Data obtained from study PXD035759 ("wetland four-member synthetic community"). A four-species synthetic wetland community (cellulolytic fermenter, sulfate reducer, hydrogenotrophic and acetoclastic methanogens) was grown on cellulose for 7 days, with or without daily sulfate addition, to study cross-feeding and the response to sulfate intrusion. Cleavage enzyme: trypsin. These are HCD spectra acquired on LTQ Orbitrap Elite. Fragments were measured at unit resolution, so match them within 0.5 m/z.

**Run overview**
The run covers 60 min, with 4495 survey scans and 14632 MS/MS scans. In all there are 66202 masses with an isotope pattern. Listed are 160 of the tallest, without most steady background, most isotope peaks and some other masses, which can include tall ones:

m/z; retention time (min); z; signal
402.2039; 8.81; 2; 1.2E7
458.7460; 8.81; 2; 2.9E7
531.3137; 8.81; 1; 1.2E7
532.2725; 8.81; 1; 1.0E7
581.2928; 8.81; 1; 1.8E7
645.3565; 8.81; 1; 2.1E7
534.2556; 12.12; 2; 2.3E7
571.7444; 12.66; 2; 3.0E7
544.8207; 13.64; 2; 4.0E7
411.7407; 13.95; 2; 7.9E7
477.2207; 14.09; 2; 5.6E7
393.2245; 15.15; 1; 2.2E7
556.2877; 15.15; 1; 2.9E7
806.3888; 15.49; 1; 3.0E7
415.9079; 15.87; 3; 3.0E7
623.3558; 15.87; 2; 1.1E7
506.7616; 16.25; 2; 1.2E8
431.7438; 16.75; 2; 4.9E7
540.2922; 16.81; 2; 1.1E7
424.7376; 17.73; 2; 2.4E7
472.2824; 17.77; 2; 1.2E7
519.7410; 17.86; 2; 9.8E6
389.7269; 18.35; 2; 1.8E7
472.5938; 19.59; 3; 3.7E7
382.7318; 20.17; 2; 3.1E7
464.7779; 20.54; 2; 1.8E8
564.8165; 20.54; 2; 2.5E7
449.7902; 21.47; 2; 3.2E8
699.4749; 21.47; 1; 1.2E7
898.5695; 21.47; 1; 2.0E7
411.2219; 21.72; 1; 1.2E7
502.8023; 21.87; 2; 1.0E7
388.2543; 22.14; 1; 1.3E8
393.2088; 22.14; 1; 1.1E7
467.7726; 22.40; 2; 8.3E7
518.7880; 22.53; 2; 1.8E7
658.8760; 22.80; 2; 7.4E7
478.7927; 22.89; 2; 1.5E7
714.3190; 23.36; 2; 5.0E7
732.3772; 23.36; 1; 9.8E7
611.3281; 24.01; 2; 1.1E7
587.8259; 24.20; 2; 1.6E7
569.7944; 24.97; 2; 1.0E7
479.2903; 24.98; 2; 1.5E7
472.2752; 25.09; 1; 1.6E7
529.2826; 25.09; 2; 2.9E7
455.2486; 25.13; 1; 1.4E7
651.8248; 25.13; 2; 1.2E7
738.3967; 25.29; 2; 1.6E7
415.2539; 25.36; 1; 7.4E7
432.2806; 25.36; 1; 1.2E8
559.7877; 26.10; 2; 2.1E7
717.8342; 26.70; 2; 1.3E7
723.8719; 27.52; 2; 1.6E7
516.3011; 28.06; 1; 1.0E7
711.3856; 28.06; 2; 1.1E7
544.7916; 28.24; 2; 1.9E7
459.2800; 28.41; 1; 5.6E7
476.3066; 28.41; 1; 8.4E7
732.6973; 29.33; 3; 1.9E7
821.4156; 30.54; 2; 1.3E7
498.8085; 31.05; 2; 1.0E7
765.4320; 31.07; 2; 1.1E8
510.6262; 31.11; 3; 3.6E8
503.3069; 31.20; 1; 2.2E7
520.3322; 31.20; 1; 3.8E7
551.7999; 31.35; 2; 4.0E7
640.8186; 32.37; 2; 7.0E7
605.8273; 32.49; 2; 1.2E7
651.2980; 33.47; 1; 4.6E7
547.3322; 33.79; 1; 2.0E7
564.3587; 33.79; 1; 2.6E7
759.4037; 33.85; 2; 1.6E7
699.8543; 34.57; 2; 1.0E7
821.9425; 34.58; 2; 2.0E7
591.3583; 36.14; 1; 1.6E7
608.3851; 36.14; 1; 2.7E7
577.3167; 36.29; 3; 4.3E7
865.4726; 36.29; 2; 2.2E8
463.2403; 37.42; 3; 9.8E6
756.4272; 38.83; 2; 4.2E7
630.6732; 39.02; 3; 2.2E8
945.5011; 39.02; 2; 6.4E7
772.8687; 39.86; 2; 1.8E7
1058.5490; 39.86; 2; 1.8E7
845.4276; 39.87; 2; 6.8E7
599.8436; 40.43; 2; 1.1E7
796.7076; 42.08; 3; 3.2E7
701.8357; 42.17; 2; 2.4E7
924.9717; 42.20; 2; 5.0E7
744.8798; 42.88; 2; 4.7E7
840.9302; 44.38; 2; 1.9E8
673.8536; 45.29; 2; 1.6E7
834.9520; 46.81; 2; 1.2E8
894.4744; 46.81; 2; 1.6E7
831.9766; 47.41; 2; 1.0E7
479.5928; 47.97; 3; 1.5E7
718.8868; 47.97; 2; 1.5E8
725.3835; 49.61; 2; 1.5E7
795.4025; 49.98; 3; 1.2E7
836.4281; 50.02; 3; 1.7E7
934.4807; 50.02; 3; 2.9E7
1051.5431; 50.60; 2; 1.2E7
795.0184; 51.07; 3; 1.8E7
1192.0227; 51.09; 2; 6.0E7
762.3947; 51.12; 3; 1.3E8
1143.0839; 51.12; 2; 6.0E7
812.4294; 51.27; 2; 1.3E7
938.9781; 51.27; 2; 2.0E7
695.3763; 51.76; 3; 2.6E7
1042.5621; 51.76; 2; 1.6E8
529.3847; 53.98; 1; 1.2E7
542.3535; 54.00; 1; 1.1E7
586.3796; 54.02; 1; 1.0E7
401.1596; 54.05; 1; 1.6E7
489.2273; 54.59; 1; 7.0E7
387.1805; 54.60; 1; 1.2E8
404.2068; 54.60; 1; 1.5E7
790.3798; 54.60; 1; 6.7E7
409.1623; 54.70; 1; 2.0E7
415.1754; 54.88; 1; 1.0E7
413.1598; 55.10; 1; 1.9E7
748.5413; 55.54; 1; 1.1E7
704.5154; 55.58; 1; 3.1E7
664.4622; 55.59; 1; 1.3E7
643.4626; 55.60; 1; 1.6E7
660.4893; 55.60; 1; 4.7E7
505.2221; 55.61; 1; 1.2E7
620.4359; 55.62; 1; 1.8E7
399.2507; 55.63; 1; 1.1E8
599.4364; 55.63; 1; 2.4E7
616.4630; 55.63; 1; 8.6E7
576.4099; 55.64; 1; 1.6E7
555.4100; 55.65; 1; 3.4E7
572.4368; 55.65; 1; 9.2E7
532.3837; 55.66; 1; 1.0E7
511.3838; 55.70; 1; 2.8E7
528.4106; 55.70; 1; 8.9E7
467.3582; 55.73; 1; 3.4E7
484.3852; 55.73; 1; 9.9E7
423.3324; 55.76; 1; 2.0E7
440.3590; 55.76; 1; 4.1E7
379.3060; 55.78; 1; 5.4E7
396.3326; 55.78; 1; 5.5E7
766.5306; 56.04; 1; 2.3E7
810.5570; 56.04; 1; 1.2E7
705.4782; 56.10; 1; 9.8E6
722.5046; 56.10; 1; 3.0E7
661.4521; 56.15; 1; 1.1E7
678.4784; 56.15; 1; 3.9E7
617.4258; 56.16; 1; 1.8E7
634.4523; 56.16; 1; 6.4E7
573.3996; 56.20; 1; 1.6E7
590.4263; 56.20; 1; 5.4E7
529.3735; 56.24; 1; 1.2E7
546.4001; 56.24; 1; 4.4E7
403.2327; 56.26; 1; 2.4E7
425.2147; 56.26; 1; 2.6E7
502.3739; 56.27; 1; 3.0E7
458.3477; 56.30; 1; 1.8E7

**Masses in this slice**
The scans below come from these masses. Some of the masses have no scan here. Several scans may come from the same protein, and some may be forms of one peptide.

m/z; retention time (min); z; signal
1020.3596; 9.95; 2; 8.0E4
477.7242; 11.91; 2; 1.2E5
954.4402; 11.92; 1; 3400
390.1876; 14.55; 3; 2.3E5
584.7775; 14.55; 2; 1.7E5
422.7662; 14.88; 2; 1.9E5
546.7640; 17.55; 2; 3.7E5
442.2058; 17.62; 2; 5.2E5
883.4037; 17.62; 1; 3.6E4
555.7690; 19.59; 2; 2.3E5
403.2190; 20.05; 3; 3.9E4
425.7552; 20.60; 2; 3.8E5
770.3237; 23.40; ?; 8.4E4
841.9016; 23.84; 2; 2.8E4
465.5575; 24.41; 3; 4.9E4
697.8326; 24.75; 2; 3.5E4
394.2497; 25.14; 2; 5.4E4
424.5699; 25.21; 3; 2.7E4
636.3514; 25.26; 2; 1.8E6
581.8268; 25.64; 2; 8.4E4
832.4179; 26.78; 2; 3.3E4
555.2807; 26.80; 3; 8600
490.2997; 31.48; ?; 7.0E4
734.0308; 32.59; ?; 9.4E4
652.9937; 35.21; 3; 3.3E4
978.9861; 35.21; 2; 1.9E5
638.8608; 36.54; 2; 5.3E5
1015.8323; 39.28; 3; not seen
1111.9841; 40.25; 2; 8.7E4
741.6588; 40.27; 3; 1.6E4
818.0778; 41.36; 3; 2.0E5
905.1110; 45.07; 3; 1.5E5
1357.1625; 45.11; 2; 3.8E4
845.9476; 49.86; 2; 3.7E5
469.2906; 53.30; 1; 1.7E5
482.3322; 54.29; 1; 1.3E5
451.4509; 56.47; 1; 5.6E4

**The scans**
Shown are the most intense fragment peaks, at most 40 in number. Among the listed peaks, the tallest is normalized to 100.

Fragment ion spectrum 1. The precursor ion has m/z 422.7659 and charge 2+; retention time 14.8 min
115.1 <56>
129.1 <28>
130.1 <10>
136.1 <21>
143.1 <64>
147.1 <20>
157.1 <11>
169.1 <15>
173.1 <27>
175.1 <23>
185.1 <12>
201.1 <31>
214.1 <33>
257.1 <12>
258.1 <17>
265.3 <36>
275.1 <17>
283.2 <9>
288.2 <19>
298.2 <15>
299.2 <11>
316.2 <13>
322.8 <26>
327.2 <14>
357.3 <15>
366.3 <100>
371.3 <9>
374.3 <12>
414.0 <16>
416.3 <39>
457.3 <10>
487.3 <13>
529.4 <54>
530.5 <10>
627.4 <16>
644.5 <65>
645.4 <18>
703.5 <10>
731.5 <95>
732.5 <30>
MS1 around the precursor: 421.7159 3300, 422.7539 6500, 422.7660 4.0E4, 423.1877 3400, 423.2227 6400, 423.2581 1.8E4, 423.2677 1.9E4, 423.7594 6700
Best match: LSDLKIR (prob. 0.85) / ISDLKIR (prob. 0.15)
I/L variants: identical fragment masses.
Labelled peaks, taking the likeliest candidate:
175.1 y1+
416.3 y3+
529.4 y4+
265.3 y4++
644.5 y5+
322.8 y5++
731.5 y6+
366.3 y6++
201.1 b2+
316.2 b3+
157.1 y1-H2O+
627.4 y5-NH3+
298.2 b3-H2O+
173.1 a2+
288.2 y2+ or a3+
414.0 p-H2O++
530.5 y4+ isotope
645.4 y5+ isotope
732.5 y6+ isotope

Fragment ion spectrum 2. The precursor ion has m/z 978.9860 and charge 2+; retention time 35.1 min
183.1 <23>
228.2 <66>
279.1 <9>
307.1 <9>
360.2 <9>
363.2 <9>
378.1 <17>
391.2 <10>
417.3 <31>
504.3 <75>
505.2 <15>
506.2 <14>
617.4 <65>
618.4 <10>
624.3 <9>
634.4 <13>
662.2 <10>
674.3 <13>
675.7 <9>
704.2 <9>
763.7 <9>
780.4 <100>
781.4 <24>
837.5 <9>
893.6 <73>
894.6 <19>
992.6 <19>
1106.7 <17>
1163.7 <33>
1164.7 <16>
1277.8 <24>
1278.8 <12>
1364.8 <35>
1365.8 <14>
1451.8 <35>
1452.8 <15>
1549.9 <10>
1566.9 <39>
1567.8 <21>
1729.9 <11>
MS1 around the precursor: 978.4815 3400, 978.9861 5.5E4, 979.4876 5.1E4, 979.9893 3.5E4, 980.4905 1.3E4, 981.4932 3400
Best match: GAVYDSSNGNVIYLSGNVK (prob. 0.99)
Labelled peaks:
360.2 y3+
417.3 y4+
504.3 y5+
617.4 y6+
780.4 y7+
893.6 y8+
992.6 y9+
1106.7 y10+
1163.7 y11+
1277.8 y12+
1364.8 y13+
1451.8 y14+
1566.9 y15+
1729.9 y16+
228.2 b3+
391.2 b4+
1549.9 y15-NH3+
662.2 b7-H2O+
505.2 y5+ isotope
618.4 y6+ isotope
781.4 y7+ isotope
894.6 y8+ isotope
1164.7 y11+ isotope
1278.8 y12+ isotope
1365.8 y13+ isotope
1452.8 y14+ isotope
1567.8 y15+ isotope

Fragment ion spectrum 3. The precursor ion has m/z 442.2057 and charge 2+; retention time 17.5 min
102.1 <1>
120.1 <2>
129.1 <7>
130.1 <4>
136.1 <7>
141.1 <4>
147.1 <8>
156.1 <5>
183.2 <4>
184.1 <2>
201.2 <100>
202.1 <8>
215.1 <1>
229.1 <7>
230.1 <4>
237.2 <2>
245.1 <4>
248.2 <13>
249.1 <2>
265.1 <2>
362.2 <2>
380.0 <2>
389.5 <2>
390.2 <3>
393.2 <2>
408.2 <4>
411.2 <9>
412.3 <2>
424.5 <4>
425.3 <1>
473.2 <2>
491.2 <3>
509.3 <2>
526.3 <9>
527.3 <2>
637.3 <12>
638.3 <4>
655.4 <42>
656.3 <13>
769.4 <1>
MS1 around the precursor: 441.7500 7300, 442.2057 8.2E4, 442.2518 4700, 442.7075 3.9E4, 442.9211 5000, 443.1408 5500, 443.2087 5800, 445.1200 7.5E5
Best match: DIEDYTK (prob. 0.99)
Labelled peaks:
147.1 y1+
248.2 y2+
411.2 y3+
526.3 y4+
655.4 y5+
229.1 b2+
473.2 b4+
129.1 y1-H2O+
509.3 y4-NH3+
637.3 y5-H2O+
201.2 a2+
136.1 Y immonium
412.3 y3+ isotope
527.3 y4+ isotope
656.3 y5+ isotope

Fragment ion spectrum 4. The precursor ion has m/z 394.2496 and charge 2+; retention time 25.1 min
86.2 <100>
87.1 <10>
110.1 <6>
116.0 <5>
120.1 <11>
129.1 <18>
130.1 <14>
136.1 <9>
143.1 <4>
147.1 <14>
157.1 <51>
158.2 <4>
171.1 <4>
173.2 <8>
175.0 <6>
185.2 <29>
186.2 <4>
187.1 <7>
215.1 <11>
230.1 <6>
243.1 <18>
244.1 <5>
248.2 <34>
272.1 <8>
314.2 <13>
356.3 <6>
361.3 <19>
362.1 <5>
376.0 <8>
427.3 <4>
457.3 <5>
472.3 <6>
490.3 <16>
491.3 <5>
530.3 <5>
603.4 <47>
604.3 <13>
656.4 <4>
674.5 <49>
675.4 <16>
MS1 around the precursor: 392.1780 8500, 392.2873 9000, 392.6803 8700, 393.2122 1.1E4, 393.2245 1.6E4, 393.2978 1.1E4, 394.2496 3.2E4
Best match: LALELTK (prob. 0.99)
Labelled peaks:
147.1 y1+
248.2 y2+
361.3 y3+
490.3 y4+
603.4 y5+
674.5 y6+
185.2 b2+
427.3 b4+
129.1 y1-H2O+
230.1 y2-H2O+
472.3 y4-H2O+
656.4 y6-H2O+
157.1 a2+
362.1 y3+ isotope
491.3 y4+ isotope
604.3 y5+ isotope
675.4 y6+ isotope

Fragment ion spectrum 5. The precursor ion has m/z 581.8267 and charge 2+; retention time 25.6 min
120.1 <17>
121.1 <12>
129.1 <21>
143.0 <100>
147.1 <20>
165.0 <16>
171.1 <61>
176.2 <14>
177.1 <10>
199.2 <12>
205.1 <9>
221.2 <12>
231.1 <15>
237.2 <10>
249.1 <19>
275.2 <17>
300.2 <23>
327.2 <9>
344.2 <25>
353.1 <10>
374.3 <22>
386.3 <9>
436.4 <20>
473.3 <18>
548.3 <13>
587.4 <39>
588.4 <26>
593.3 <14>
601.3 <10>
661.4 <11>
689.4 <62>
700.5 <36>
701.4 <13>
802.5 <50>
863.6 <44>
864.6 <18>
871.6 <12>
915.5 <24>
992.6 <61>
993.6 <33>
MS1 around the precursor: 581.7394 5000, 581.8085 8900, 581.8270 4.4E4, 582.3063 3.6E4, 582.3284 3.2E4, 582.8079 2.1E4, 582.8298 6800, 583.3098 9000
Best match: AVQ(deam)YINVVQK (prob. 0.99)
Labelled peaks:
147.1 y1+
275.2 y2+
374.3 y3+
473.3 y4+
587.4 y5+
700.5 y6+
863.6 y7+
992.6 y8+
171.1 b2+
300.2 b3+
129.1 y1-H2O+
871.6 b8-NH3+
143.0 a2+
548.3 a5+
701.4 y6+ isotope
864.6 y7+ isotope
993.6 y8+ isotope

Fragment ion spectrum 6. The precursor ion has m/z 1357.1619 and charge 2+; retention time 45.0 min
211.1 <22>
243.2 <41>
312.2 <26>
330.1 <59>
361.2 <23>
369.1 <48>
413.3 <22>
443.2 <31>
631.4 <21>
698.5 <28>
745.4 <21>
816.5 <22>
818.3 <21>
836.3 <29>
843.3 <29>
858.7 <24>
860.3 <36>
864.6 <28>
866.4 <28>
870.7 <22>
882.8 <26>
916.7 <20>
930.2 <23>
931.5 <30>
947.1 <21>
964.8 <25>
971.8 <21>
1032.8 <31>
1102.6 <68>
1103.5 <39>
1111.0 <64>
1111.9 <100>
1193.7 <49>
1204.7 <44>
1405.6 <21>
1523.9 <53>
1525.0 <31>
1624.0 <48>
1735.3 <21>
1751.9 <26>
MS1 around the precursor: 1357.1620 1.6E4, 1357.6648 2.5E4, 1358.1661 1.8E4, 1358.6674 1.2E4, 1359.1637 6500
Best match: LESYPLGTTEVTW(diox)TATDANGNVITK (prob. 0.90)
Labelled peaks:
361.2 y3+
631.4 y6+
745.4 y7+
816.5 y8+
931.5 y9+
1032.8 y10+
1204.7 y12+
1523.9 y14+
1751.9 y16+
1111.0 y21++
243.2 b2+
330.1 b3+
1405.6 y13-NH3+
312.2 b3-H2O+
843.3 b8-H2O+
1525.0 y14+ isotope

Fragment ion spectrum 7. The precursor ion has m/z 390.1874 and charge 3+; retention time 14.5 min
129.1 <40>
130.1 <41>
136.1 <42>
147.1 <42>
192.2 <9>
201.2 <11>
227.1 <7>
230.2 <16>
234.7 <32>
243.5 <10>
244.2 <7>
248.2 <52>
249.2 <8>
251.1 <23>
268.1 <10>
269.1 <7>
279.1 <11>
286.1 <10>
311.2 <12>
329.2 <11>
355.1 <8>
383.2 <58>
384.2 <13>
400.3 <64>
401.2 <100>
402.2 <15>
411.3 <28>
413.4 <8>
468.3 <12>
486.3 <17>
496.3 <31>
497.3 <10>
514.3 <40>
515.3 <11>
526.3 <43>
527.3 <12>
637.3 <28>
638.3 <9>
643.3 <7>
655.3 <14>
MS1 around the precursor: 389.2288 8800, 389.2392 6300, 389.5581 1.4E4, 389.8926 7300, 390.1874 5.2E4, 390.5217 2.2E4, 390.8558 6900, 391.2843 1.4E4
Compared with scan 3, the neutral mass is about 285.14 Da heavier. Shared peaks include that scan's y1+, y2+, y3+, y4+ and y5+. Moved by the same mass: that scan's b2+ to 514.3 (b4+ here).
Best match: ERDIEDYTK (prob. 0.99)
Labelled peaks:
147.1 y1+
248.2 y2+
411.3 y3+
526.3 y4+
655.3 y5+
286.1 b2+
401.2 b3+
201.2 b3++
514.3 b4+
643.3 b5+
129.1 y1-H2O+
230.2 y2-H2O+
637.3 y5-H2O+
268.1 b2-H2O+
383.2 b3-H2O+
136.1 Y immonium
402.2 b3+ isotope
515.3 b4+ isotope
527.3 y4+ isotope
638.3 y5-H2O+ isotope

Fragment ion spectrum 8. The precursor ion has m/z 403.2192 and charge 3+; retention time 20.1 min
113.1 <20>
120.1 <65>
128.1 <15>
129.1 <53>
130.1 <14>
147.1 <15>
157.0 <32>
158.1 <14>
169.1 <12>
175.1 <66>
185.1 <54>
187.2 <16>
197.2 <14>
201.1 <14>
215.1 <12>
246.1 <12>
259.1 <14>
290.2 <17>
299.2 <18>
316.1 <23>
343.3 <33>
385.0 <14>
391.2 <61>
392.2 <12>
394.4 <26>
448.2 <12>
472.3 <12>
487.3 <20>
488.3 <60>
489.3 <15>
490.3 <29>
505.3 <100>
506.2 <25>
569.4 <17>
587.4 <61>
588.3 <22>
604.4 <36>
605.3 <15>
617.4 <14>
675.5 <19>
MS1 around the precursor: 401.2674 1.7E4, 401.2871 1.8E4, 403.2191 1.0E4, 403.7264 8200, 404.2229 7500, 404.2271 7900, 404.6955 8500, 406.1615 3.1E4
Best match: KTLFNVNTDR (prob. 0.99)
Labelled peaks:
175.1 y1+
290.2 y2+
391.2 y3+
505.3 y4+
343.3 b3+
490.3 b4+
487.3 y4-H2O+
488.3 y4-NH3+
472.3 b4-H2O+
604.4 b5+ or y5+
120.1 F immonium
392.2 y3+ isotope
489.3 y4-NH3+ isotope
506.2 y4+ isotope

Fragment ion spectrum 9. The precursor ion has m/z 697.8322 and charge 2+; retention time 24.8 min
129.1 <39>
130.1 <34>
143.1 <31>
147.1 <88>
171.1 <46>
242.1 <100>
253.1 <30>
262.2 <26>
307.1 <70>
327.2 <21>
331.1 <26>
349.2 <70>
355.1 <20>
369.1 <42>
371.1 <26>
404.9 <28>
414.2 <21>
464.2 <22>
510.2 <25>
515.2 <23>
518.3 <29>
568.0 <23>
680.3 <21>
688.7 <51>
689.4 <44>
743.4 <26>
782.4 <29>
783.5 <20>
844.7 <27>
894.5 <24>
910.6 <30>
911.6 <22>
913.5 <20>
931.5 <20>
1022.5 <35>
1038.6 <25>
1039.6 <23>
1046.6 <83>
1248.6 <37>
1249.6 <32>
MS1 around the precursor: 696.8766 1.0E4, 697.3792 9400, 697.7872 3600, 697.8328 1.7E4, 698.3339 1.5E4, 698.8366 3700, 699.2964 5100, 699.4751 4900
Best match: IRYYFTSDSDK (prob. 0.99)
Labelled peaks:
147.1 y1+
262.2 y2+
349.2 y3+
464.2 y4+
743.4 b5+
931.5 b7+
1046.6 b8+
1248.6 b10+
129.1 y1-H2O+
331.1 y3-H2O+
782.4 y7-NH3+
253.1 b2-NH3+
913.5 b7-H2O+
242.1 a2+
688.7 p-H2O++
1249.6 b10+ isotope

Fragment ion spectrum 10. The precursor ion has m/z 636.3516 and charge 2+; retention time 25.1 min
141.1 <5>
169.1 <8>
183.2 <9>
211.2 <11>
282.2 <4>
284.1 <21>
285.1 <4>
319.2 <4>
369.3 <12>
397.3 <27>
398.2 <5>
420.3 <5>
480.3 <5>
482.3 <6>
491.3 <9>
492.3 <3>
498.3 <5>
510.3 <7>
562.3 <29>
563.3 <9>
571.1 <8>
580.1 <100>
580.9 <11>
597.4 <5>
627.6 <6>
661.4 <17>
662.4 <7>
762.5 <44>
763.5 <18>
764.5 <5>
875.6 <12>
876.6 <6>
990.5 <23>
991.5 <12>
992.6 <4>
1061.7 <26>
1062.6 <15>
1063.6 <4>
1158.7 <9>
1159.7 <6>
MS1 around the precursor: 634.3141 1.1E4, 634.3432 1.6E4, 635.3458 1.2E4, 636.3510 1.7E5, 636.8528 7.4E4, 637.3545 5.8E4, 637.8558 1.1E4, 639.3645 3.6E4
Best match: IPADITVAATGSR (prob. 0.99)
Labelled peaks:
319.2 y3+
420.3 y4+
491.3 y5+
562.3 y6+
661.4 y7+
762.5 y8+
875.6 y9+
990.5 y10+
1061.7 y11+
1158.7 y12+
580.1 y12++
211.2 b2+
282.2 b3+
397.3 b4+
510.3 b5+
571.1 y12-H2O++
183.2 a2+
369.3 a4+
482.3 a5+
627.6 p-H2O++
398.2 b4+ isotope
563.3 y6+ isotope
662.4 y7+ isotope
876.6 y9+ isotope
991.5 y10+ isotope
1062.6 y11+ isotope
1159.7 y12+ isotope

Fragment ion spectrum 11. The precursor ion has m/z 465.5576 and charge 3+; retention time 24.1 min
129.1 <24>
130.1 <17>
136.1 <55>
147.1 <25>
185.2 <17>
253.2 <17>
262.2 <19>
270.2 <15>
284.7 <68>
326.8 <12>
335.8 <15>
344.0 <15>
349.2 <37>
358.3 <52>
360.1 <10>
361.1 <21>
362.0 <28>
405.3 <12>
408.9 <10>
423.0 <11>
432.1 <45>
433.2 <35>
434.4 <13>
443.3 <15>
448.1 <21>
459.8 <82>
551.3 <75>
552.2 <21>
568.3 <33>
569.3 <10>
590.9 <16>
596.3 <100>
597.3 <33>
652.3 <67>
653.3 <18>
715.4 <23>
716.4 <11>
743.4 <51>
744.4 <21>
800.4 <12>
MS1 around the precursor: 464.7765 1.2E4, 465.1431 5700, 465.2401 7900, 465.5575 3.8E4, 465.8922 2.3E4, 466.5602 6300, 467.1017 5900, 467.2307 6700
Same neutral mass as scan 9, in a different charge state. Recurring here: scan 9's b5+, y1+, y2+ and y3+.
Best match: IRYYFTSDSDK (prob. 0.99)
Labelled peaks:
147.1 y1+
262.2 y2+
349.2 y3+
551.3 y5+
652.3 y6+
326.8 y6++
270.2 b2+
596.3 b4+
743.4 b5+
423.0 b6++
129.1 y1-H2O+
253.2 b2-NH3+
405.3 a3+
568.3 a4+
459.8 p-H2O+++
136.1 Y immonium
552.2 y5+ isotope
597.3 b4+ isotope
653.3 y6+ isotope
744.4 b5+ isotope

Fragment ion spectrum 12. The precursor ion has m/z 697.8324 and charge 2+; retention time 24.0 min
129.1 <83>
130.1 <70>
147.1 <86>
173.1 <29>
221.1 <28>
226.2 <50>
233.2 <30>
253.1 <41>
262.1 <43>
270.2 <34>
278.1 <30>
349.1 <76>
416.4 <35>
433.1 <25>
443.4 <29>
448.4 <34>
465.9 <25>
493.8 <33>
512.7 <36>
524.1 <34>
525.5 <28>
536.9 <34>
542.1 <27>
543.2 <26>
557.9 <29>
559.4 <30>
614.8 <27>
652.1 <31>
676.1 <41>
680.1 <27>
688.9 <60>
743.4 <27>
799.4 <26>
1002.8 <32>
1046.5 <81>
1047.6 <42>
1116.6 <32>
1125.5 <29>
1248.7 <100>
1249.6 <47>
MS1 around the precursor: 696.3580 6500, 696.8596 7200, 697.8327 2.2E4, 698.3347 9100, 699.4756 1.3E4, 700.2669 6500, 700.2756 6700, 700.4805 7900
Same precursor as scan 9. Recurring here: scan 9's b5+, b8+, y1+, y2+ and y3+.
Best match: IRYYFTSDSDK (prob. 0.99)
Labelled peaks:
147.1 y1+
262.1 y2+
349.1 y3+
652.1 y6+
799.4 y7+
1125.5 y9+
270.2 b2+
433.1 b3+
743.4 b5+
1046.5 b8+
129.1 y1-H2O+
253.1 b2-NH3+
688.9 p-H2O++
1047.6 b8+ isotope

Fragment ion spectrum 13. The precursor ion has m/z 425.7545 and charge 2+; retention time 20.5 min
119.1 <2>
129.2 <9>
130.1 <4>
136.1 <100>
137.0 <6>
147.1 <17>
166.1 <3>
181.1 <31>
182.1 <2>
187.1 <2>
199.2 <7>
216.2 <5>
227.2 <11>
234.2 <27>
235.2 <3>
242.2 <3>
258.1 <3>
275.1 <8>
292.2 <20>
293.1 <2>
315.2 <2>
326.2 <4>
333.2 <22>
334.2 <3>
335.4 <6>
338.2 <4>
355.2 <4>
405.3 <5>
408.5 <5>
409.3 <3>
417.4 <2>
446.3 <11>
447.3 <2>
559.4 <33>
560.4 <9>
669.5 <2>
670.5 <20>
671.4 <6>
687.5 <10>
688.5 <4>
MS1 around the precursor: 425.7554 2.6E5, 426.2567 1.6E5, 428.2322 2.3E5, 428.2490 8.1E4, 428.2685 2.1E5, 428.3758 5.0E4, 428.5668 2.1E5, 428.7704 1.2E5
Best match: YQLIVSK (prob. 0.99)
Labelled peaks:
147.1 y1+
234.2 y2+
333.2 y3+
446.3 y4+
559.4 y5+
687.5 y6+
292.2 b2+
405.3 b3+
129.2 y1-H2O+
216.2 y2-H2O+
315.2 y3-H2O+
669.5 y6-H2O+
670.5 y6-NH3+
275.1 b2-NH3+
447.3 y4+ isotope
560.4 y5+ isotope
671.4 y6-NH3+ isotope
688.5 y6+ isotope

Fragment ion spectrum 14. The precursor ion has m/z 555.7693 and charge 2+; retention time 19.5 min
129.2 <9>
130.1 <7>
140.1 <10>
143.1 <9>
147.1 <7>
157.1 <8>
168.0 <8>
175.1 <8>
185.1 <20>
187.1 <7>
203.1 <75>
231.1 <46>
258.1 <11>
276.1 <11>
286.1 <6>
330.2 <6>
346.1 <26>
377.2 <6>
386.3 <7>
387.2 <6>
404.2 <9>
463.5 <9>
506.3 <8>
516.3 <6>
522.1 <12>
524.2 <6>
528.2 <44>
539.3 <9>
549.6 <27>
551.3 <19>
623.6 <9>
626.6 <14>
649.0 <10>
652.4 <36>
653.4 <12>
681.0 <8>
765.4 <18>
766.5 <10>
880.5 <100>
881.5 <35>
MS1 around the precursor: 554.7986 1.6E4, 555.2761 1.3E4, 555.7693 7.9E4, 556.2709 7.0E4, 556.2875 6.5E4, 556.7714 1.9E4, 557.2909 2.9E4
Best match: TEDLTFQEK (prob. 0.99)
Labelled peaks:
147.1 y1+
276.1 y2+
404.2 y3+
551.3 y4+
652.4 y5+
765.4 y6+
880.5 y7+
231.1 b2+
346.1 b3+
129.2 y1-H2O+
258.1 y2-H2O+
386.3 y3-H2O+
203.1 a2+
653.4 y5+ isotope
766.5 y6+ isotope
881.5 y7+ isotope

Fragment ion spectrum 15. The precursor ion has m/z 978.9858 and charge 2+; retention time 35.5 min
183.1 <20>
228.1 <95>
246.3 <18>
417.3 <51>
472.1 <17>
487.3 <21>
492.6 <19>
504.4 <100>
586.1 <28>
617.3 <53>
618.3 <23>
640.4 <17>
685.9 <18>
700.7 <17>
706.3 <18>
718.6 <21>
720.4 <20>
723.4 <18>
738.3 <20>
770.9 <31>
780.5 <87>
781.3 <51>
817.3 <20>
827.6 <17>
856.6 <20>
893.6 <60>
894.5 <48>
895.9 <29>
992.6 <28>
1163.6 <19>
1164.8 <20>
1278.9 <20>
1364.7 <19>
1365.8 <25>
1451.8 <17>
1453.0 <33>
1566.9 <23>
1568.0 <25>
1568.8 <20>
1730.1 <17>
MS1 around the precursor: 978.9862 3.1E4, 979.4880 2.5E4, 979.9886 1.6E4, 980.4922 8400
The same precursor as scan 2 and at about the same time. Recurring here: that scan's y7+, y8+, y9+, y11+, y13+, y14+, y15+ and y16+.
Best match: GAVYDSSNGNVIYLSGNVK (prob. 0.99)
Labelled peaks:
246.3 y2+
417.3 y4+
504.4 y5+
617.3 y6+
780.5 y7+
893.6 y8+
992.6 y9+
1163.6 y11+
1364.7 y13+
1451.8 y14+
1566.9 y15+
1730.1 y16+
228.1 b3+
487.3 y5-NH3+
856.6 y16-H2O++
618.3 y6+ isotope
781.3 y7+ isotope
1568.0 y15+ isotope

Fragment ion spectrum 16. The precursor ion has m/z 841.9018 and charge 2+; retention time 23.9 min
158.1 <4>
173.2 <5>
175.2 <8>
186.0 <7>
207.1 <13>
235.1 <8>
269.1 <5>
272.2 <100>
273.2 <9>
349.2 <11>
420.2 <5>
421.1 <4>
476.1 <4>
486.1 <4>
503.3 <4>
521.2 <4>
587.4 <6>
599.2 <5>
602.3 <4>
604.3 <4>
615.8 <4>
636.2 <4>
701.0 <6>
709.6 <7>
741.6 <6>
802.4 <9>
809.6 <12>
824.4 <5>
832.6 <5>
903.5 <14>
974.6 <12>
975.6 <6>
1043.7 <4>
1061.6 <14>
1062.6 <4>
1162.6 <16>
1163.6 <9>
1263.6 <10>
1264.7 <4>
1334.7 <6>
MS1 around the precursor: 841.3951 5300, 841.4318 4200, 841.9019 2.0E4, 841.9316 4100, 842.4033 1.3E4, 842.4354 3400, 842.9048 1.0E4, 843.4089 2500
Best match: SFNATTSATTNSIDPR (prob. 0.99)
Labelled peaks:
175.2 y1+
272.2 y2+
587.4 y5+
802.4 y7+
903.5 y8+
974.6 y9+
1061.6 y10+
1162.6 y11+
1263.6 y12+
1334.7 y13+
235.1 b2+
349.2 b3+
420.2 b4+
521.2 b5+
158.1 y1-NH3+
1043.7 y10-H2O+
503.3 b5-H2O+
604.3 b6-H2O+
207.1 a2+
975.6 y9+ isotope
1062.6 y10+ isotope
1163.6 y11+ isotope
1264.7 y12+ isotope

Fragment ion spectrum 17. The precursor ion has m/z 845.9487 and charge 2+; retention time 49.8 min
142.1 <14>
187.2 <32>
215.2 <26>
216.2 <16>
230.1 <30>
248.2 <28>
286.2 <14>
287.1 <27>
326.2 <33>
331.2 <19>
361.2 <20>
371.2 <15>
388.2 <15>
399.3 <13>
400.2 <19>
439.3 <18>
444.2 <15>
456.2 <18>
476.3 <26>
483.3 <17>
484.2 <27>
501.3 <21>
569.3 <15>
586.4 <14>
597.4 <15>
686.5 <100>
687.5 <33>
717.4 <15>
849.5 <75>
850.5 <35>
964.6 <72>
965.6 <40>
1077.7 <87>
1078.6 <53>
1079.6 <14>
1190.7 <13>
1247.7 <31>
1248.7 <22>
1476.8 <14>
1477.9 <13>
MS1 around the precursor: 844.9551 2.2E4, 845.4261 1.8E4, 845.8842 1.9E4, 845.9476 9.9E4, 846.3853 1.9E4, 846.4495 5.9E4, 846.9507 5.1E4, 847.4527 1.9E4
Best match: ITNDGLLDYPLDITK (prob. 0.99)
Labelled peaks:
248.2 y2+
361.2 y3+
476.3 y4+
686.5 y6+
849.5 y7+
964.6 y8+
1077.7 y9+
1190.7 y10+
1247.7 y11+
1476.8 y13+
215.2 b2+
444.2 b4+
501.3 b5+
483.3 b5-H2O+
484.2 b5-NH3+
597.4 b6-NH3+
187.2 a2+
586.4 a6+
687.5 y6+ isotope
850.5 y7+ isotope
965.6 y8+ isotope
1078.6 y9+ isotope
1248.7 y11+ isotope
1477.9 y13+ isotope

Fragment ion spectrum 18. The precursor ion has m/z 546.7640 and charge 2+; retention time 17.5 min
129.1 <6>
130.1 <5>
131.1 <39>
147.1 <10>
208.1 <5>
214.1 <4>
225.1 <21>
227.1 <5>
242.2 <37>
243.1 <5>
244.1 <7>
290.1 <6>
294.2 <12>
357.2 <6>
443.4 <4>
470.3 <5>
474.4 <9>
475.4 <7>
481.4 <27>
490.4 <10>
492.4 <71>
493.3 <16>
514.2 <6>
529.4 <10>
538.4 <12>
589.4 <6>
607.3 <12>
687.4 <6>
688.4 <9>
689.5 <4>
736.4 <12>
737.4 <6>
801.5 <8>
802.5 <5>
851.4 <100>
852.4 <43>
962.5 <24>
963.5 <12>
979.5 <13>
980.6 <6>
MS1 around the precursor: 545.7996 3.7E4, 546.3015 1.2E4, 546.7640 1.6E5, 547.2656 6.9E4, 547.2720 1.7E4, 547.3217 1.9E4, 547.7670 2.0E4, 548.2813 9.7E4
Best match: LQDEDPTFK (prob. 0.99)
Labelled peaks:
147.1 y1+
294.2 y2+
492.4 y4+
607.3 y5+
736.4 y6+
851.4 y7+
979.5 y8+
490.4 y8++
242.2 b2+
357.2 b3+
129.1 y1-H2O+
474.4 y4-H2O+
589.4 y5-H2O+
962.5 y8-NH3+
481.4 y8-H2O++
225.1 b2-NH3+
214.1 a2+
493.3 y4+ isotope
737.4 y6+ isotope
852.4 y7+ isotope
963.5 y8-NH3+ isotope
980.6 y8+ isotope

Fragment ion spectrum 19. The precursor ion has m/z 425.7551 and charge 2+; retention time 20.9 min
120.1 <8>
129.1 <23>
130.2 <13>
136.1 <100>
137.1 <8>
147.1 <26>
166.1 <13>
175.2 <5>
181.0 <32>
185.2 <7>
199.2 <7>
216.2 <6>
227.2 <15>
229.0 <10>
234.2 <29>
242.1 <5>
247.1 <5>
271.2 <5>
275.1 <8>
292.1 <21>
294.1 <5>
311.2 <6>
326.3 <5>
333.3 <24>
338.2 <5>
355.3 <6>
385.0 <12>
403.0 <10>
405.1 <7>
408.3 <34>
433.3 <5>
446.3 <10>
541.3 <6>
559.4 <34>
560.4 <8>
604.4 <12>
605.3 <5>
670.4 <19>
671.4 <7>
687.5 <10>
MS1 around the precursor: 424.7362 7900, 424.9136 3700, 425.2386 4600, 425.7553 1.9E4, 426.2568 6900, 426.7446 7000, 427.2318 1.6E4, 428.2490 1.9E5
The same precursor as scan 13 and at about the same time. Shared peaks include scan 13's b2+, b3+, y1+, y2+, y3+, y4+, y5+ and y6+.
Best match: YQLIVSK (prob. 0.99)
Labelled peaks:
147.1 y1+
234.2 y2+
333.3 y3+
446.3 y4+
559.4 y5+
687.5 y6+
292.1 b2+
405.1 b3+
129.1 y1-H2O+
216.2 y2-H2O+
541.3 y5-H2O+
670.4 y6-NH3+
275.1 b2-NH3+
560.4 y5+ isotope
671.4 y6-NH3+ isotope

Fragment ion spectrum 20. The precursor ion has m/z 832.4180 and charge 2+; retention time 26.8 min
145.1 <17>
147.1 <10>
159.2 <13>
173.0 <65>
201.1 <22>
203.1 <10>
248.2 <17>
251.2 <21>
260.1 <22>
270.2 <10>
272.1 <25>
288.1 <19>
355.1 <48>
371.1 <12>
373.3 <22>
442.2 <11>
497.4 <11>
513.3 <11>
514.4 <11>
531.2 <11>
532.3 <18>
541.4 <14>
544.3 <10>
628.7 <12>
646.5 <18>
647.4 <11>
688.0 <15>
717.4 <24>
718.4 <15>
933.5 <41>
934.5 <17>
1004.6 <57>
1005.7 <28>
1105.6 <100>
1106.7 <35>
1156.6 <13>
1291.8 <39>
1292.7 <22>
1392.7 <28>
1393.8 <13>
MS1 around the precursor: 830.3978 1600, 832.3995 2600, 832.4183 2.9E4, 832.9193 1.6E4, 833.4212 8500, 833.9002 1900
Best match: TAVTWTATDANGNITK (prob. 0.99)
Labelled peaks:
147.1 y1+
248.2 y2+
532.3 y5+
717.4 y7+
933.5 y9+
1004.6 y10+
1105.6 y11+
1291.8 y12+
1392.7 y13+
173.0 b2+
272.1 b3+
373.3 b4+
514.4 y5-H2O+
688.0 y13-H2O++
355.1 b4-H2O+
541.4 b5-H2O+
145.1 a2+
646.5 y6+ or y12++
159.2 W immonium
934.5 y9+ isotope
1005.7 y10+ isotope
1106.7 y11+ isotope
1292.7 y12+ isotope
1393.8 y13+ isotope

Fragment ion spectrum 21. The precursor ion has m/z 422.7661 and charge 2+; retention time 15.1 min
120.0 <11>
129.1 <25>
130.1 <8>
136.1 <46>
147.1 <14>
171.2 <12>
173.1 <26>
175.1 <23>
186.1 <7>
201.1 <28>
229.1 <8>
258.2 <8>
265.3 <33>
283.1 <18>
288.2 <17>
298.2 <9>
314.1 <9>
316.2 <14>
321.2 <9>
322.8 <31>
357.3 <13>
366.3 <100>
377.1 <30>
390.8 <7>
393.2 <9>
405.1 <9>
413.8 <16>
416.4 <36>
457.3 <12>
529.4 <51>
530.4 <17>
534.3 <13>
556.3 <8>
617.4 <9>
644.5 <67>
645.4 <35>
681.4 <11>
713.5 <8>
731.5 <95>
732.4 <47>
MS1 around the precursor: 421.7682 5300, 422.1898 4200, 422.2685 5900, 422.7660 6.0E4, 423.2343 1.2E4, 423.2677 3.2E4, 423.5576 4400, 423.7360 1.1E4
The same precursor as scan 1 and at about the same time. Recurring here: scan 1's y1+, y3+, y4+, y4++, y5+, y5++, y6+ and y6++.
Best match: LSDLKIR (prob. 0.80) / ISDLKIR (prob. 0.15)
I/L variants: identical fragment masses.
Labelled peaks, taking the likeliest candidate:
175.1 y1+
416.4 y3+
529.4 y4+
265.3 y4++
644.5 y5+
322.8 y5++
731.5 y6+
366.3 y6++
201.1 b2+
316.2 b3+
713.5 y6-H2O+
298.2 b3-H2O+
173.1 a2+
288.2 y2+ or a3+
413.8 p-H2O++
530.4 y4+ isotope
645.4 y5+ isotope
732.4 y6+ isotope

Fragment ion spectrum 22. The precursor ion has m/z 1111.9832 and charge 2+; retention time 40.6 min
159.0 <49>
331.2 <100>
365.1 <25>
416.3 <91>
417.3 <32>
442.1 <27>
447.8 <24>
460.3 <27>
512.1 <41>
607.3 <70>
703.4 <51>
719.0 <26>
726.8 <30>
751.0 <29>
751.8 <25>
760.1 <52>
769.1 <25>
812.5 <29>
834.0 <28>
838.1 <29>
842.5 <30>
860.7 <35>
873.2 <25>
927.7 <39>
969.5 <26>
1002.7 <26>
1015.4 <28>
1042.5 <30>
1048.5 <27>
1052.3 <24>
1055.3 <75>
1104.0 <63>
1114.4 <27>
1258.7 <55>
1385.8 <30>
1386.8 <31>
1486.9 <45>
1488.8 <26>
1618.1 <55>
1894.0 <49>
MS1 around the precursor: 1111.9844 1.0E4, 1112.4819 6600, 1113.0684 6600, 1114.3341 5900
Best match: ADWSNYTQTNDYSFNPTAK (prob. 0.90)
Labelled peaks:
416.3 y4+
927.7 y8+
1042.5 y9+
1385.8 y12+
1486.9 y13+
460.3 b4+
442.1 b4-H2O+
417.3 y4+ isotope
1386.8 y12+ isotope

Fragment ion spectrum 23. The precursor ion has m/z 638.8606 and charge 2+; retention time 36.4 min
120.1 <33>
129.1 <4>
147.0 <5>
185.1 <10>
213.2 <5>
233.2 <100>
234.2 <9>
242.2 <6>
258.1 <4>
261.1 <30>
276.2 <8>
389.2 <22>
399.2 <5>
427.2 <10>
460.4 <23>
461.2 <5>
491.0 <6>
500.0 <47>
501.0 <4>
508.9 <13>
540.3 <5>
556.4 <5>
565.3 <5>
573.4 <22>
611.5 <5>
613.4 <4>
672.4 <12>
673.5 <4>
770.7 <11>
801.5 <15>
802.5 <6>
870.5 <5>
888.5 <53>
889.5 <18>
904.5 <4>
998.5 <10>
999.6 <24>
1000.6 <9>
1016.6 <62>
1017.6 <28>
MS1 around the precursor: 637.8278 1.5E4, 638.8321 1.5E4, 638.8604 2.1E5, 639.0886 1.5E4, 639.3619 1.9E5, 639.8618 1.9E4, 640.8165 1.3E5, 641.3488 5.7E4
Best match: FIQSEVIALEK (prob. 0.99)
Labelled peaks:
147.0 y1+
276.2 y2+
460.4 y4+
573.4 y5+
672.4 y6+
801.5 y7+
888.5 y8+
1016.6 y9+
508.9 y9++
565.3 y10++
261.1 b2+
129.1 y1-H2O+
258.1 y2-H2O+
998.5 y9-H2O+
999.6 y9-NH3+
500.0 y9-H2O++
233.2 a2+
389.2 y3+ or b3+
461.2 y4+ isotope
673.5 y6+ isotope
802.5 y7+ isotope
889.5 y8+ isotope
1000.6 y9-NH3+ isotope
1017.6 y9+ isotope

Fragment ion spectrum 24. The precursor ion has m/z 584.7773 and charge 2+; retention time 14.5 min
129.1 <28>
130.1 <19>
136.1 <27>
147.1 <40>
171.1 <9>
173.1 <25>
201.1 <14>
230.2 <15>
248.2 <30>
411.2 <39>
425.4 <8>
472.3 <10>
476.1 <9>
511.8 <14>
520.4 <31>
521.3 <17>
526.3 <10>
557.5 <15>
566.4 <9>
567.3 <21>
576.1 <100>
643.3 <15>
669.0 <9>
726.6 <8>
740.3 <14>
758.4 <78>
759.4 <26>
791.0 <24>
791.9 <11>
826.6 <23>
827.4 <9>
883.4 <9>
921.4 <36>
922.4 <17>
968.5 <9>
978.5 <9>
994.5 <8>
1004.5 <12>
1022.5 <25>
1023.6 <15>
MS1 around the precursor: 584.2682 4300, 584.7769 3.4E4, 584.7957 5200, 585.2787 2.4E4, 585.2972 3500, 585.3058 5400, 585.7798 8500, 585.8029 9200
The same neutral mass as scan 7, in a different charge state and at about the same time. The peaks in common include scan 7's b5+, y1+, y2+, y3+ and y4+.
Best match: ERDIEDYTK (prob. 0.99)
Labelled peaks:
147.1 y1+
248.2 y2+
411.2 y3+
526.3 y4+
883.4 y7+
520.4 y8++
643.3 b5+
758.4 b6+
921.4 b7+
1022.5 b8+
129.1 y1-H2O+
230.2 y2-H2O+
740.3 b6-H2O+
1004.5 b8-H2O+
576.1 p-H2O++
136.1 Y immonium
759.4 b6+ isotope
922.4 b7+ isotope
1023.6 b8+ isotope

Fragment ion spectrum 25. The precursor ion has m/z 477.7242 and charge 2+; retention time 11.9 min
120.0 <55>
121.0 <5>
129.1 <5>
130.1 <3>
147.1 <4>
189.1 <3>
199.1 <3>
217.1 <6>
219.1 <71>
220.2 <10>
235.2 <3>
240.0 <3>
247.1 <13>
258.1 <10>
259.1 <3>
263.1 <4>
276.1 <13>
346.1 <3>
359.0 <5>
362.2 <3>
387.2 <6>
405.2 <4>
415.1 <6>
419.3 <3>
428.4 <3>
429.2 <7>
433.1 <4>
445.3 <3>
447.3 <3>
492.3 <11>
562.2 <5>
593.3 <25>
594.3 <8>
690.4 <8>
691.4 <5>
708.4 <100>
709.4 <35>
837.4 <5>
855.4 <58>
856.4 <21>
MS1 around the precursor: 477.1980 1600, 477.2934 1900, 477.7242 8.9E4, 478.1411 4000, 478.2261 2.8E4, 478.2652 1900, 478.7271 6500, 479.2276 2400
Best match: VFDTSEEK (prob. 0.99)
Labelled peaks:
147.1 y1+
276.1 y2+
405.2 y3+
492.3 y4+
593.3 y5+
708.4 y6+
855.4 y7+
428.4 y7++
247.1 b2+
362.2 b3+
129.1 y1-H2O+
258.1 y2-H2O+
387.2 y3-H2O+
690.4 y6-H2O+
837.4 y7-H2O+
445.3 b4-H2O+
219.1 a2+
120.0 F immonium
594.3 y5+ isotope
709.4 y6+ isotope
856.4 y7+ isotope

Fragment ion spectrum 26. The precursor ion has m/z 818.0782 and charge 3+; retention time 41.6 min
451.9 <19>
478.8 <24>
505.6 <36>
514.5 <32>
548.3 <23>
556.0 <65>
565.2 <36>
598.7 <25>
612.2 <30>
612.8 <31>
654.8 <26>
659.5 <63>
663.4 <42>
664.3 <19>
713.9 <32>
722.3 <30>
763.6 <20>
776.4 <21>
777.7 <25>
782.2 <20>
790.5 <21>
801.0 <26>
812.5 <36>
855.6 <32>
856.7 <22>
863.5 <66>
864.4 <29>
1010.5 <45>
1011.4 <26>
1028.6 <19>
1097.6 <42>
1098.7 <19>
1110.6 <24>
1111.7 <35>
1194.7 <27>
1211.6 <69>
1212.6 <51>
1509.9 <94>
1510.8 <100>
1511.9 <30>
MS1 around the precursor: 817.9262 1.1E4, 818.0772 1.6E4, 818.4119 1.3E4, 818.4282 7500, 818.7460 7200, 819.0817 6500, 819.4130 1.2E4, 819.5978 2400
Best match: DSTGAKVPVTATLNSFSIDENTGK (prob. 0.99)
Labelled peaks:
548.3 y5+
663.4 y6+
776.4 y7+
863.5 y8+
1010.5 y9+
1097.6 y10+
1211.6 y11+
659.5 b7+
855.6 b9+
478.8 b10++
514.5 b11++
565.2 b12++
722.3 b15++
790.5 y15-H2O++
1110.6 b12-H2O+
556.0 b12-H2O++
812.5 p-H2O+++
664.3 y6+ isotope
856.7 b9+ isotope
864.4 y8+ isotope
1011.4 y9+ isotope
1098.7 y10+ isotope
1212.6 y11+ isotope

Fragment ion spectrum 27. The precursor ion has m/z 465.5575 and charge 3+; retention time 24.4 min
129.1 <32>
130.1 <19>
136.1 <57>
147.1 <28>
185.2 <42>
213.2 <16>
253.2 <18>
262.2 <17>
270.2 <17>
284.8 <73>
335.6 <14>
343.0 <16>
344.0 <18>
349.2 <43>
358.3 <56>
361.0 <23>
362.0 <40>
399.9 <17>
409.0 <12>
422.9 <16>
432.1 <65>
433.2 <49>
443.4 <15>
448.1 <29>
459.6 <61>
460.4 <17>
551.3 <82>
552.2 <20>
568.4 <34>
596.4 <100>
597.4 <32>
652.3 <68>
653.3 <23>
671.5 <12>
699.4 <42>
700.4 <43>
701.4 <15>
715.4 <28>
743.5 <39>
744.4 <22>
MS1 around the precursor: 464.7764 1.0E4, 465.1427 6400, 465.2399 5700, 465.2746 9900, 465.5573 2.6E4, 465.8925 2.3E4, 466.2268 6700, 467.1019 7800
Same precursor as scan 11 and at about the same time. The peaks in common include scan 11's b4+, b5+, b6++, y1+, y2+, y3+, y5+ and y6+.
Best match: IRYYFTSDSDK (prob. 0.99)
Labelled peaks:
147.1 y1+
262.2 y2+
349.2 y3+
551.3 y5+
652.3 y6+
270.2 b2+
596.4 b4+
743.5 b5+
422.9 b6++
129.1 y1-H2O+
253.2 b2-NH3+
459.6 p-H2O+++
136.1 Y immonium
552.2 y5+ isotope
597.4 b4+ isotope
653.3 y6+ isotope
744.4 b5+ isotope

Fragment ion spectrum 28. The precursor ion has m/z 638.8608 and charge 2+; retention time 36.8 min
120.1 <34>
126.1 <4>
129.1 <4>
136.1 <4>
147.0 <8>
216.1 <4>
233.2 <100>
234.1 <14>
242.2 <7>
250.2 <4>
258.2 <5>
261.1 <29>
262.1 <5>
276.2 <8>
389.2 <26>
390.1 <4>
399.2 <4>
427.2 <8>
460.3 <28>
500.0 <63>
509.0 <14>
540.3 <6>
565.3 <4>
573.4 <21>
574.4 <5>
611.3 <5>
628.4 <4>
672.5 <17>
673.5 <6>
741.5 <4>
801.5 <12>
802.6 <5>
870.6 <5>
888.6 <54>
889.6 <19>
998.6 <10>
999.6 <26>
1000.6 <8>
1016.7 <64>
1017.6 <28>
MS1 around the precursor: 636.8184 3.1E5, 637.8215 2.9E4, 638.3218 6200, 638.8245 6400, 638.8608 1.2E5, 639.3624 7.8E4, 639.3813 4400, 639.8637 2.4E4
The same precursor as scan 23 and at about the same time. Shared peaks include scan 23's y4+, y5+, y6+, y7+, y8+, y9+, y9++ and y10++.
Best match: FIQSEVIALEK (prob. 0.99)
Labelled peaks:
147.0 y1+
276.2 y2+
460.3 y4+
573.4 y5+
672.5 y6+
801.5 y7+
888.6 y8+
1016.7 y9+
509.0 y9++
565.3 y10++
261.1 b2+
129.1 y1-H2O+
258.2 y2-H2O+
998.6 y9-H2O+
999.6 y9-NH3+
500.0 y9-H2O++
233.2 a2+
389.2 y3+ or b3+
574.4 y5+ isotope
673.5 y6+ isotope
802.6 y7+ isotope
889.6 y8+ isotope
1000.6 y9-NH3+ isotope
1017.6 y9+ isotope

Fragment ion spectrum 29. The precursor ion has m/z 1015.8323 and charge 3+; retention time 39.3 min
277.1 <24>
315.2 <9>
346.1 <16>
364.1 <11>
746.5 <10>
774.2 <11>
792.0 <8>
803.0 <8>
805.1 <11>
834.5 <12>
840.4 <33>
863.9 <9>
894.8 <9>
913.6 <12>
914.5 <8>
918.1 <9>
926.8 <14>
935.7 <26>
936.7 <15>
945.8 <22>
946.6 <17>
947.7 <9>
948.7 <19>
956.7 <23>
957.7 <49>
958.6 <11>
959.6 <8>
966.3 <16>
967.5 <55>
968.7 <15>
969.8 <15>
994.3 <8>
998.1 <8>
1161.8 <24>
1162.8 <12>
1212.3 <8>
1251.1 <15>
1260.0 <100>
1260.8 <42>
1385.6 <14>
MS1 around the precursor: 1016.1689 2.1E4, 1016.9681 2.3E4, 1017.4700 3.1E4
Best match: FESYPVGTTEVTWTATDANGNVTTKVQK as its M+1 isotope (prob. 0.90)
Labelled peaks:
918.1 y17++
967.5 y18++
1161.8 y22++
1260.0 y24++
840.4 y24+++
894.8 y25+++
277.1 b2+
364.1 b3+
1385.6 b26++
346.1 b3-H2O+

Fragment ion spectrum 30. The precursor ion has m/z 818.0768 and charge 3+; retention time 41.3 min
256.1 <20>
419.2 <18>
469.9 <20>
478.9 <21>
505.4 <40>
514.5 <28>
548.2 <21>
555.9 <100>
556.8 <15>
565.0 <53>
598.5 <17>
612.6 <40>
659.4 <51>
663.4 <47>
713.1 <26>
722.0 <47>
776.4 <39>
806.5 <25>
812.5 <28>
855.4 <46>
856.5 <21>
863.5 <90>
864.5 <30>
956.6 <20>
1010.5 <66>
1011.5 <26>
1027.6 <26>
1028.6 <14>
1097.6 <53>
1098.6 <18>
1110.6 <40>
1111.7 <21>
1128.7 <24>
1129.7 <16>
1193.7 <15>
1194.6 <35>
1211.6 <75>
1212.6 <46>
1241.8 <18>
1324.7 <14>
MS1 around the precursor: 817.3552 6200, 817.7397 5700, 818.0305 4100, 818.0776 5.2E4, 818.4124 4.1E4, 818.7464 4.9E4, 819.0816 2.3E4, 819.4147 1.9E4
Same precursor as scan 26 and at about the same time. Shared peaks include scan 26's b15++, y5+, y6+, y7+, y8+, y9+, y10+ and y11+.
Best match: DSTGAKVPVTATLNSFSIDENTGK (prob. 0.99)
Labelled peaks:
419.2 y4+
548.2 y5+
663.4 y6+
776.4 y7+
863.5 y8+
1010.5 y9+
1097.6 y10+
1211.6 y11+
1324.7 y12+
659.4 b7+
855.4 b9+
956.6 b10+
478.9 b10++
1027.6 b11+
514.5 b11++
1128.7 b12+
565.0 b12++
1241.8 b13+
722.0 b15++
1193.7 y11-H2O+
1110.6 b12-H2O+
555.9 b12-H2O++
612.6 b13-H2O++
713.1 b15-H2O++ or y13++
812.5 p-H2O+++
856.5 b9+ isotope
864.5 y8+ isotope
1011.5 y9+ isotope
1028.6 b11+ isotope
1098.6 y10+ isotope
1111.7 b12-H2O+ isotope
1129.7 b12+ isotope
1212.6 y11+ isotope

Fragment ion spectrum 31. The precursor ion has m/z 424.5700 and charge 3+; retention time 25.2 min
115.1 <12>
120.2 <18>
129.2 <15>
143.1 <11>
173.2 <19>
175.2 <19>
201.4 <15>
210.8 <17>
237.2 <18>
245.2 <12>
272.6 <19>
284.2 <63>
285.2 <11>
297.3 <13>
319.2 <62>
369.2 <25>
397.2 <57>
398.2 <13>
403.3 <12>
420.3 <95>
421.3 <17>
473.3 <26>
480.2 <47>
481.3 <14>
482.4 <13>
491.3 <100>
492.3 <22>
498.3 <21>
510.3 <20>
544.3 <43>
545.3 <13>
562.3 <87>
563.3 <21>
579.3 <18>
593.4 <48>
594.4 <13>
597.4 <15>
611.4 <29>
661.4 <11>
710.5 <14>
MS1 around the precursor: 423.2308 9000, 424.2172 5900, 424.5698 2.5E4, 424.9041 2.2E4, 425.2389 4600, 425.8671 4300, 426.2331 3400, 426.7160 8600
Same neutral mass as scan 10, in a different charge state and at about the same time. Shared peaks include that scan's b4+, b5+, y3+, y4+, y5+, y6+ and y7+.
Best match: IPADITVAATGSR (prob. 0.99)
Labelled peaks:
175.2 y1+
319.2 y3+
420.3 y4+
210.8 y4++
491.3 y5+
562.3 y6+
661.4 y7+
397.2 b4+
510.3 b5+
611.4 b6+
710.5 b7+
245.2 y2-NH3+
473.3 y5-H2O+
593.4 b6-H2O+
297.3 b6-H2O++
369.2 a4+
398.2 b4+ isotope
421.3 y4+ isotope
563.3 y6+ isotope
594.4 b6-H2O+ isotope

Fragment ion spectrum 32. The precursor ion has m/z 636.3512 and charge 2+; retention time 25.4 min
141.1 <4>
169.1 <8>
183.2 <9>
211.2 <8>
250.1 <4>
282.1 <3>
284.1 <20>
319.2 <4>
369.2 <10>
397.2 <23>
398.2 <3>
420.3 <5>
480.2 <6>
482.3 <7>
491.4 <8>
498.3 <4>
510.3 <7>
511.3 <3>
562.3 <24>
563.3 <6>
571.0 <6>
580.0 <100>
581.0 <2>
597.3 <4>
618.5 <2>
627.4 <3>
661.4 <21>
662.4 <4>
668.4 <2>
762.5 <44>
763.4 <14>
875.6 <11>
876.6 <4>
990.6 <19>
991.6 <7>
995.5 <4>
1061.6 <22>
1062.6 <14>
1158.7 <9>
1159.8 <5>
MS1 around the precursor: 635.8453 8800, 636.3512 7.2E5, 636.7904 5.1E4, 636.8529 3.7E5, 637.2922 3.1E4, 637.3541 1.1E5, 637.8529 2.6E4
Same neutral mass as scan 31, at another charge and at about the same time. The peaks in common include that scan's b4+, b5+, y3+, y4+, y5+, y6+ and y7+.
Best match: IPADITVAATGSR (prob. 0.99)
Labelled peaks:
319.2 y3+
420.3 y4+
491.4 y5+
562.3 y6+
661.4 y7+
762.5 y8+
875.6 y9+
990.6 y10+
1061.6 y11+
1158.7 y12+
580.0 y12++
211.2 b2+
397.2 b4+
510.3 b5+
571.0 y12-H2O++
183.2 a2+
369.2 a4+
482.3 a5+
627.4 p-H2O++
398.2 b4+ isotope
511.3 b5+ isotope
563.3 y6+ isotope
662.4 y7+ isotope
763.4 y8+ isotope
876.6 y9+ isotope
991.6 y10+ isotope
1062.6 y11+ isotope
1159.8 y12+ isotope

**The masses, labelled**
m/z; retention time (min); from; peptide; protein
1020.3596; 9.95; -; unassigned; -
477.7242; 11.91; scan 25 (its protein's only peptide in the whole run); VFDTSEEK; psd (rests on one peptide)
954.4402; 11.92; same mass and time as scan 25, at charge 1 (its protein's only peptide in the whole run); VFDTSEEK; psd (rests on one peptide)
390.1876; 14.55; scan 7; ERDIEDYTK; mcrG
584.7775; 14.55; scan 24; ERDIEDYTK; mcrG
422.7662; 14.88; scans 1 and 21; LSDLKIR; Type 3a cellulose-binding domain protein (B8I218)
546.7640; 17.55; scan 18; LQDEDPTFK; Elongation factor G (B8I873)
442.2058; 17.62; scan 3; DIEDYTK; mcrG
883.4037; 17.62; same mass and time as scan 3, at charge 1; DIEDYTK; mcrG
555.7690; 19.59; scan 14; TEDLTFQEK; Elongation factor G (B8I873)
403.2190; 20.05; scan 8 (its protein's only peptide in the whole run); KTLFNVNTDR; ThiJ/PfpI domain protein (B8I402) (rests on one peptide)
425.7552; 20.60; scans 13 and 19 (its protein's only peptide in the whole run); YQLIVSK; L-arabinose isomerase (B8I9D5) (rests on one peptide)
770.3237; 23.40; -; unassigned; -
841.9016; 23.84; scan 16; SFNATTSATTNSIDPR; Type 3a cellulose-binding domain protein (B8I218)
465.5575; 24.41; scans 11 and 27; IRYYFTSDSDK; Type 3a cellulose-binding domain protein (B8I218)
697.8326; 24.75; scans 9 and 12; IRYYFTSDSDK; Type 3a cellulose-binding domain protein (B8I218)
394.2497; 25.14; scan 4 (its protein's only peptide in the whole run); LALELTK; Transglutaminase domain protein (B8I720) (rests on one peptide)
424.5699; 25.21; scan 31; IPADITVAATGSR; Type 3a cellulose-binding domain protein (B8I218)
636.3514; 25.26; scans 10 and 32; IPADITVAATGSR; Type 3a cellulose-binding domain protein (B8I218)
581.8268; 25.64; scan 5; AVQ(deam)YINVVQK; Type 3a cellulose-binding domain protein (B8I218)
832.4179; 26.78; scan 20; TAVTWTATDANGNITK; Type 3a cellulose-binding domain protein (B8I218)
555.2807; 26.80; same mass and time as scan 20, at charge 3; TAVTWTATDANGNITK; Type 3a cellulose-binding domain protein (B8I218)
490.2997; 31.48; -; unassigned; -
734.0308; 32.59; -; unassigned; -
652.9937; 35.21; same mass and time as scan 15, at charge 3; GAVYDSSNGNVIYLSGNVK; Basal-body rod modification protein FlgD (B8I3P7)
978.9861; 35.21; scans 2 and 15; GAVYDSSNGNVIYLSGNVK; Basal-body rod modification protein FlgD (B8I3P7)
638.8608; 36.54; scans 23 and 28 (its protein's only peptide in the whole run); FIQSEVIALEK; FAD-dependent pyridine nucleotide-disulphide oxidoreductase (B8I5S8) (rests on one peptide)
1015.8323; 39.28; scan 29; FESYPVGTTEVTWTATDANGNVTTKVQK as its M+1 isotope; Type 3a cellulose-binding domain protein (B8I218)
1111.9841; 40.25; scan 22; ADWSNYTQTNDYSFNPTAK; Type 3a cellulose-binding domain protein (B8I218)
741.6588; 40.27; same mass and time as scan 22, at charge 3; ADWSNYTQTNDYSFNPTAK; Type 3a cellulose-binding domain protein (B8I218)
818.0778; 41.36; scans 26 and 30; DSTGAKVPVTATLNSFSIDENTGK; Basal-body rod modification protein FlgD (B8I3P7)
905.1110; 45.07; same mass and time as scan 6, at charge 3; LESYPLGTTEVTW(diox)TATDANGNVITK; Type 3a cellulose-binding domain protein (B8I218)
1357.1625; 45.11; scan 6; LESYPLGTTEVTW(diox)TATDANGNVITK; Type 3a cellulose-binding domain protein (B8I218)
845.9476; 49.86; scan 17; ITNDGLLDYPLDITK; Type 3a cellulose-binding domain protein (B8I218)
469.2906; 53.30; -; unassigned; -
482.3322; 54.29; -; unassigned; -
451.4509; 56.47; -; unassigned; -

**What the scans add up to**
- Scans 1, 5, 6, 9, 10, 11, 12, 16, 17, 20, 21, 22, 27, 29, 31 and 32: 10 peptides of Type 3a cellulose-binding domain protein (Ccel_1491, B8I218). These scans cover residues 1257-1281, 1557-1584, 2002-2016, 2122-2134, 2165-2190, 2195-2210, 2223-2238 and 2304-2322 of its 2344 residues.
- Scans 2, 15, 26 and 30: 2 peptides of Basal-body rod modification protein FlgD (Ccel_2044, B8I3P7). These scans cover residues 165-183 and 241-264 of its 285 residues.
- Scans 3, 7 and 24: 2 peptides of coenzyme-B sulfoethylthiotransferase (mcrG, F4BXY2, Methanothrix soehngenii). These scans cover residues 128-136 of its 255 residues.
- Scans 14 and 18: 2 peptides of Elongation factor G (Ccel_2879, B8I873). These scans cover residues 424-432 and 512-520 of its 694 residues.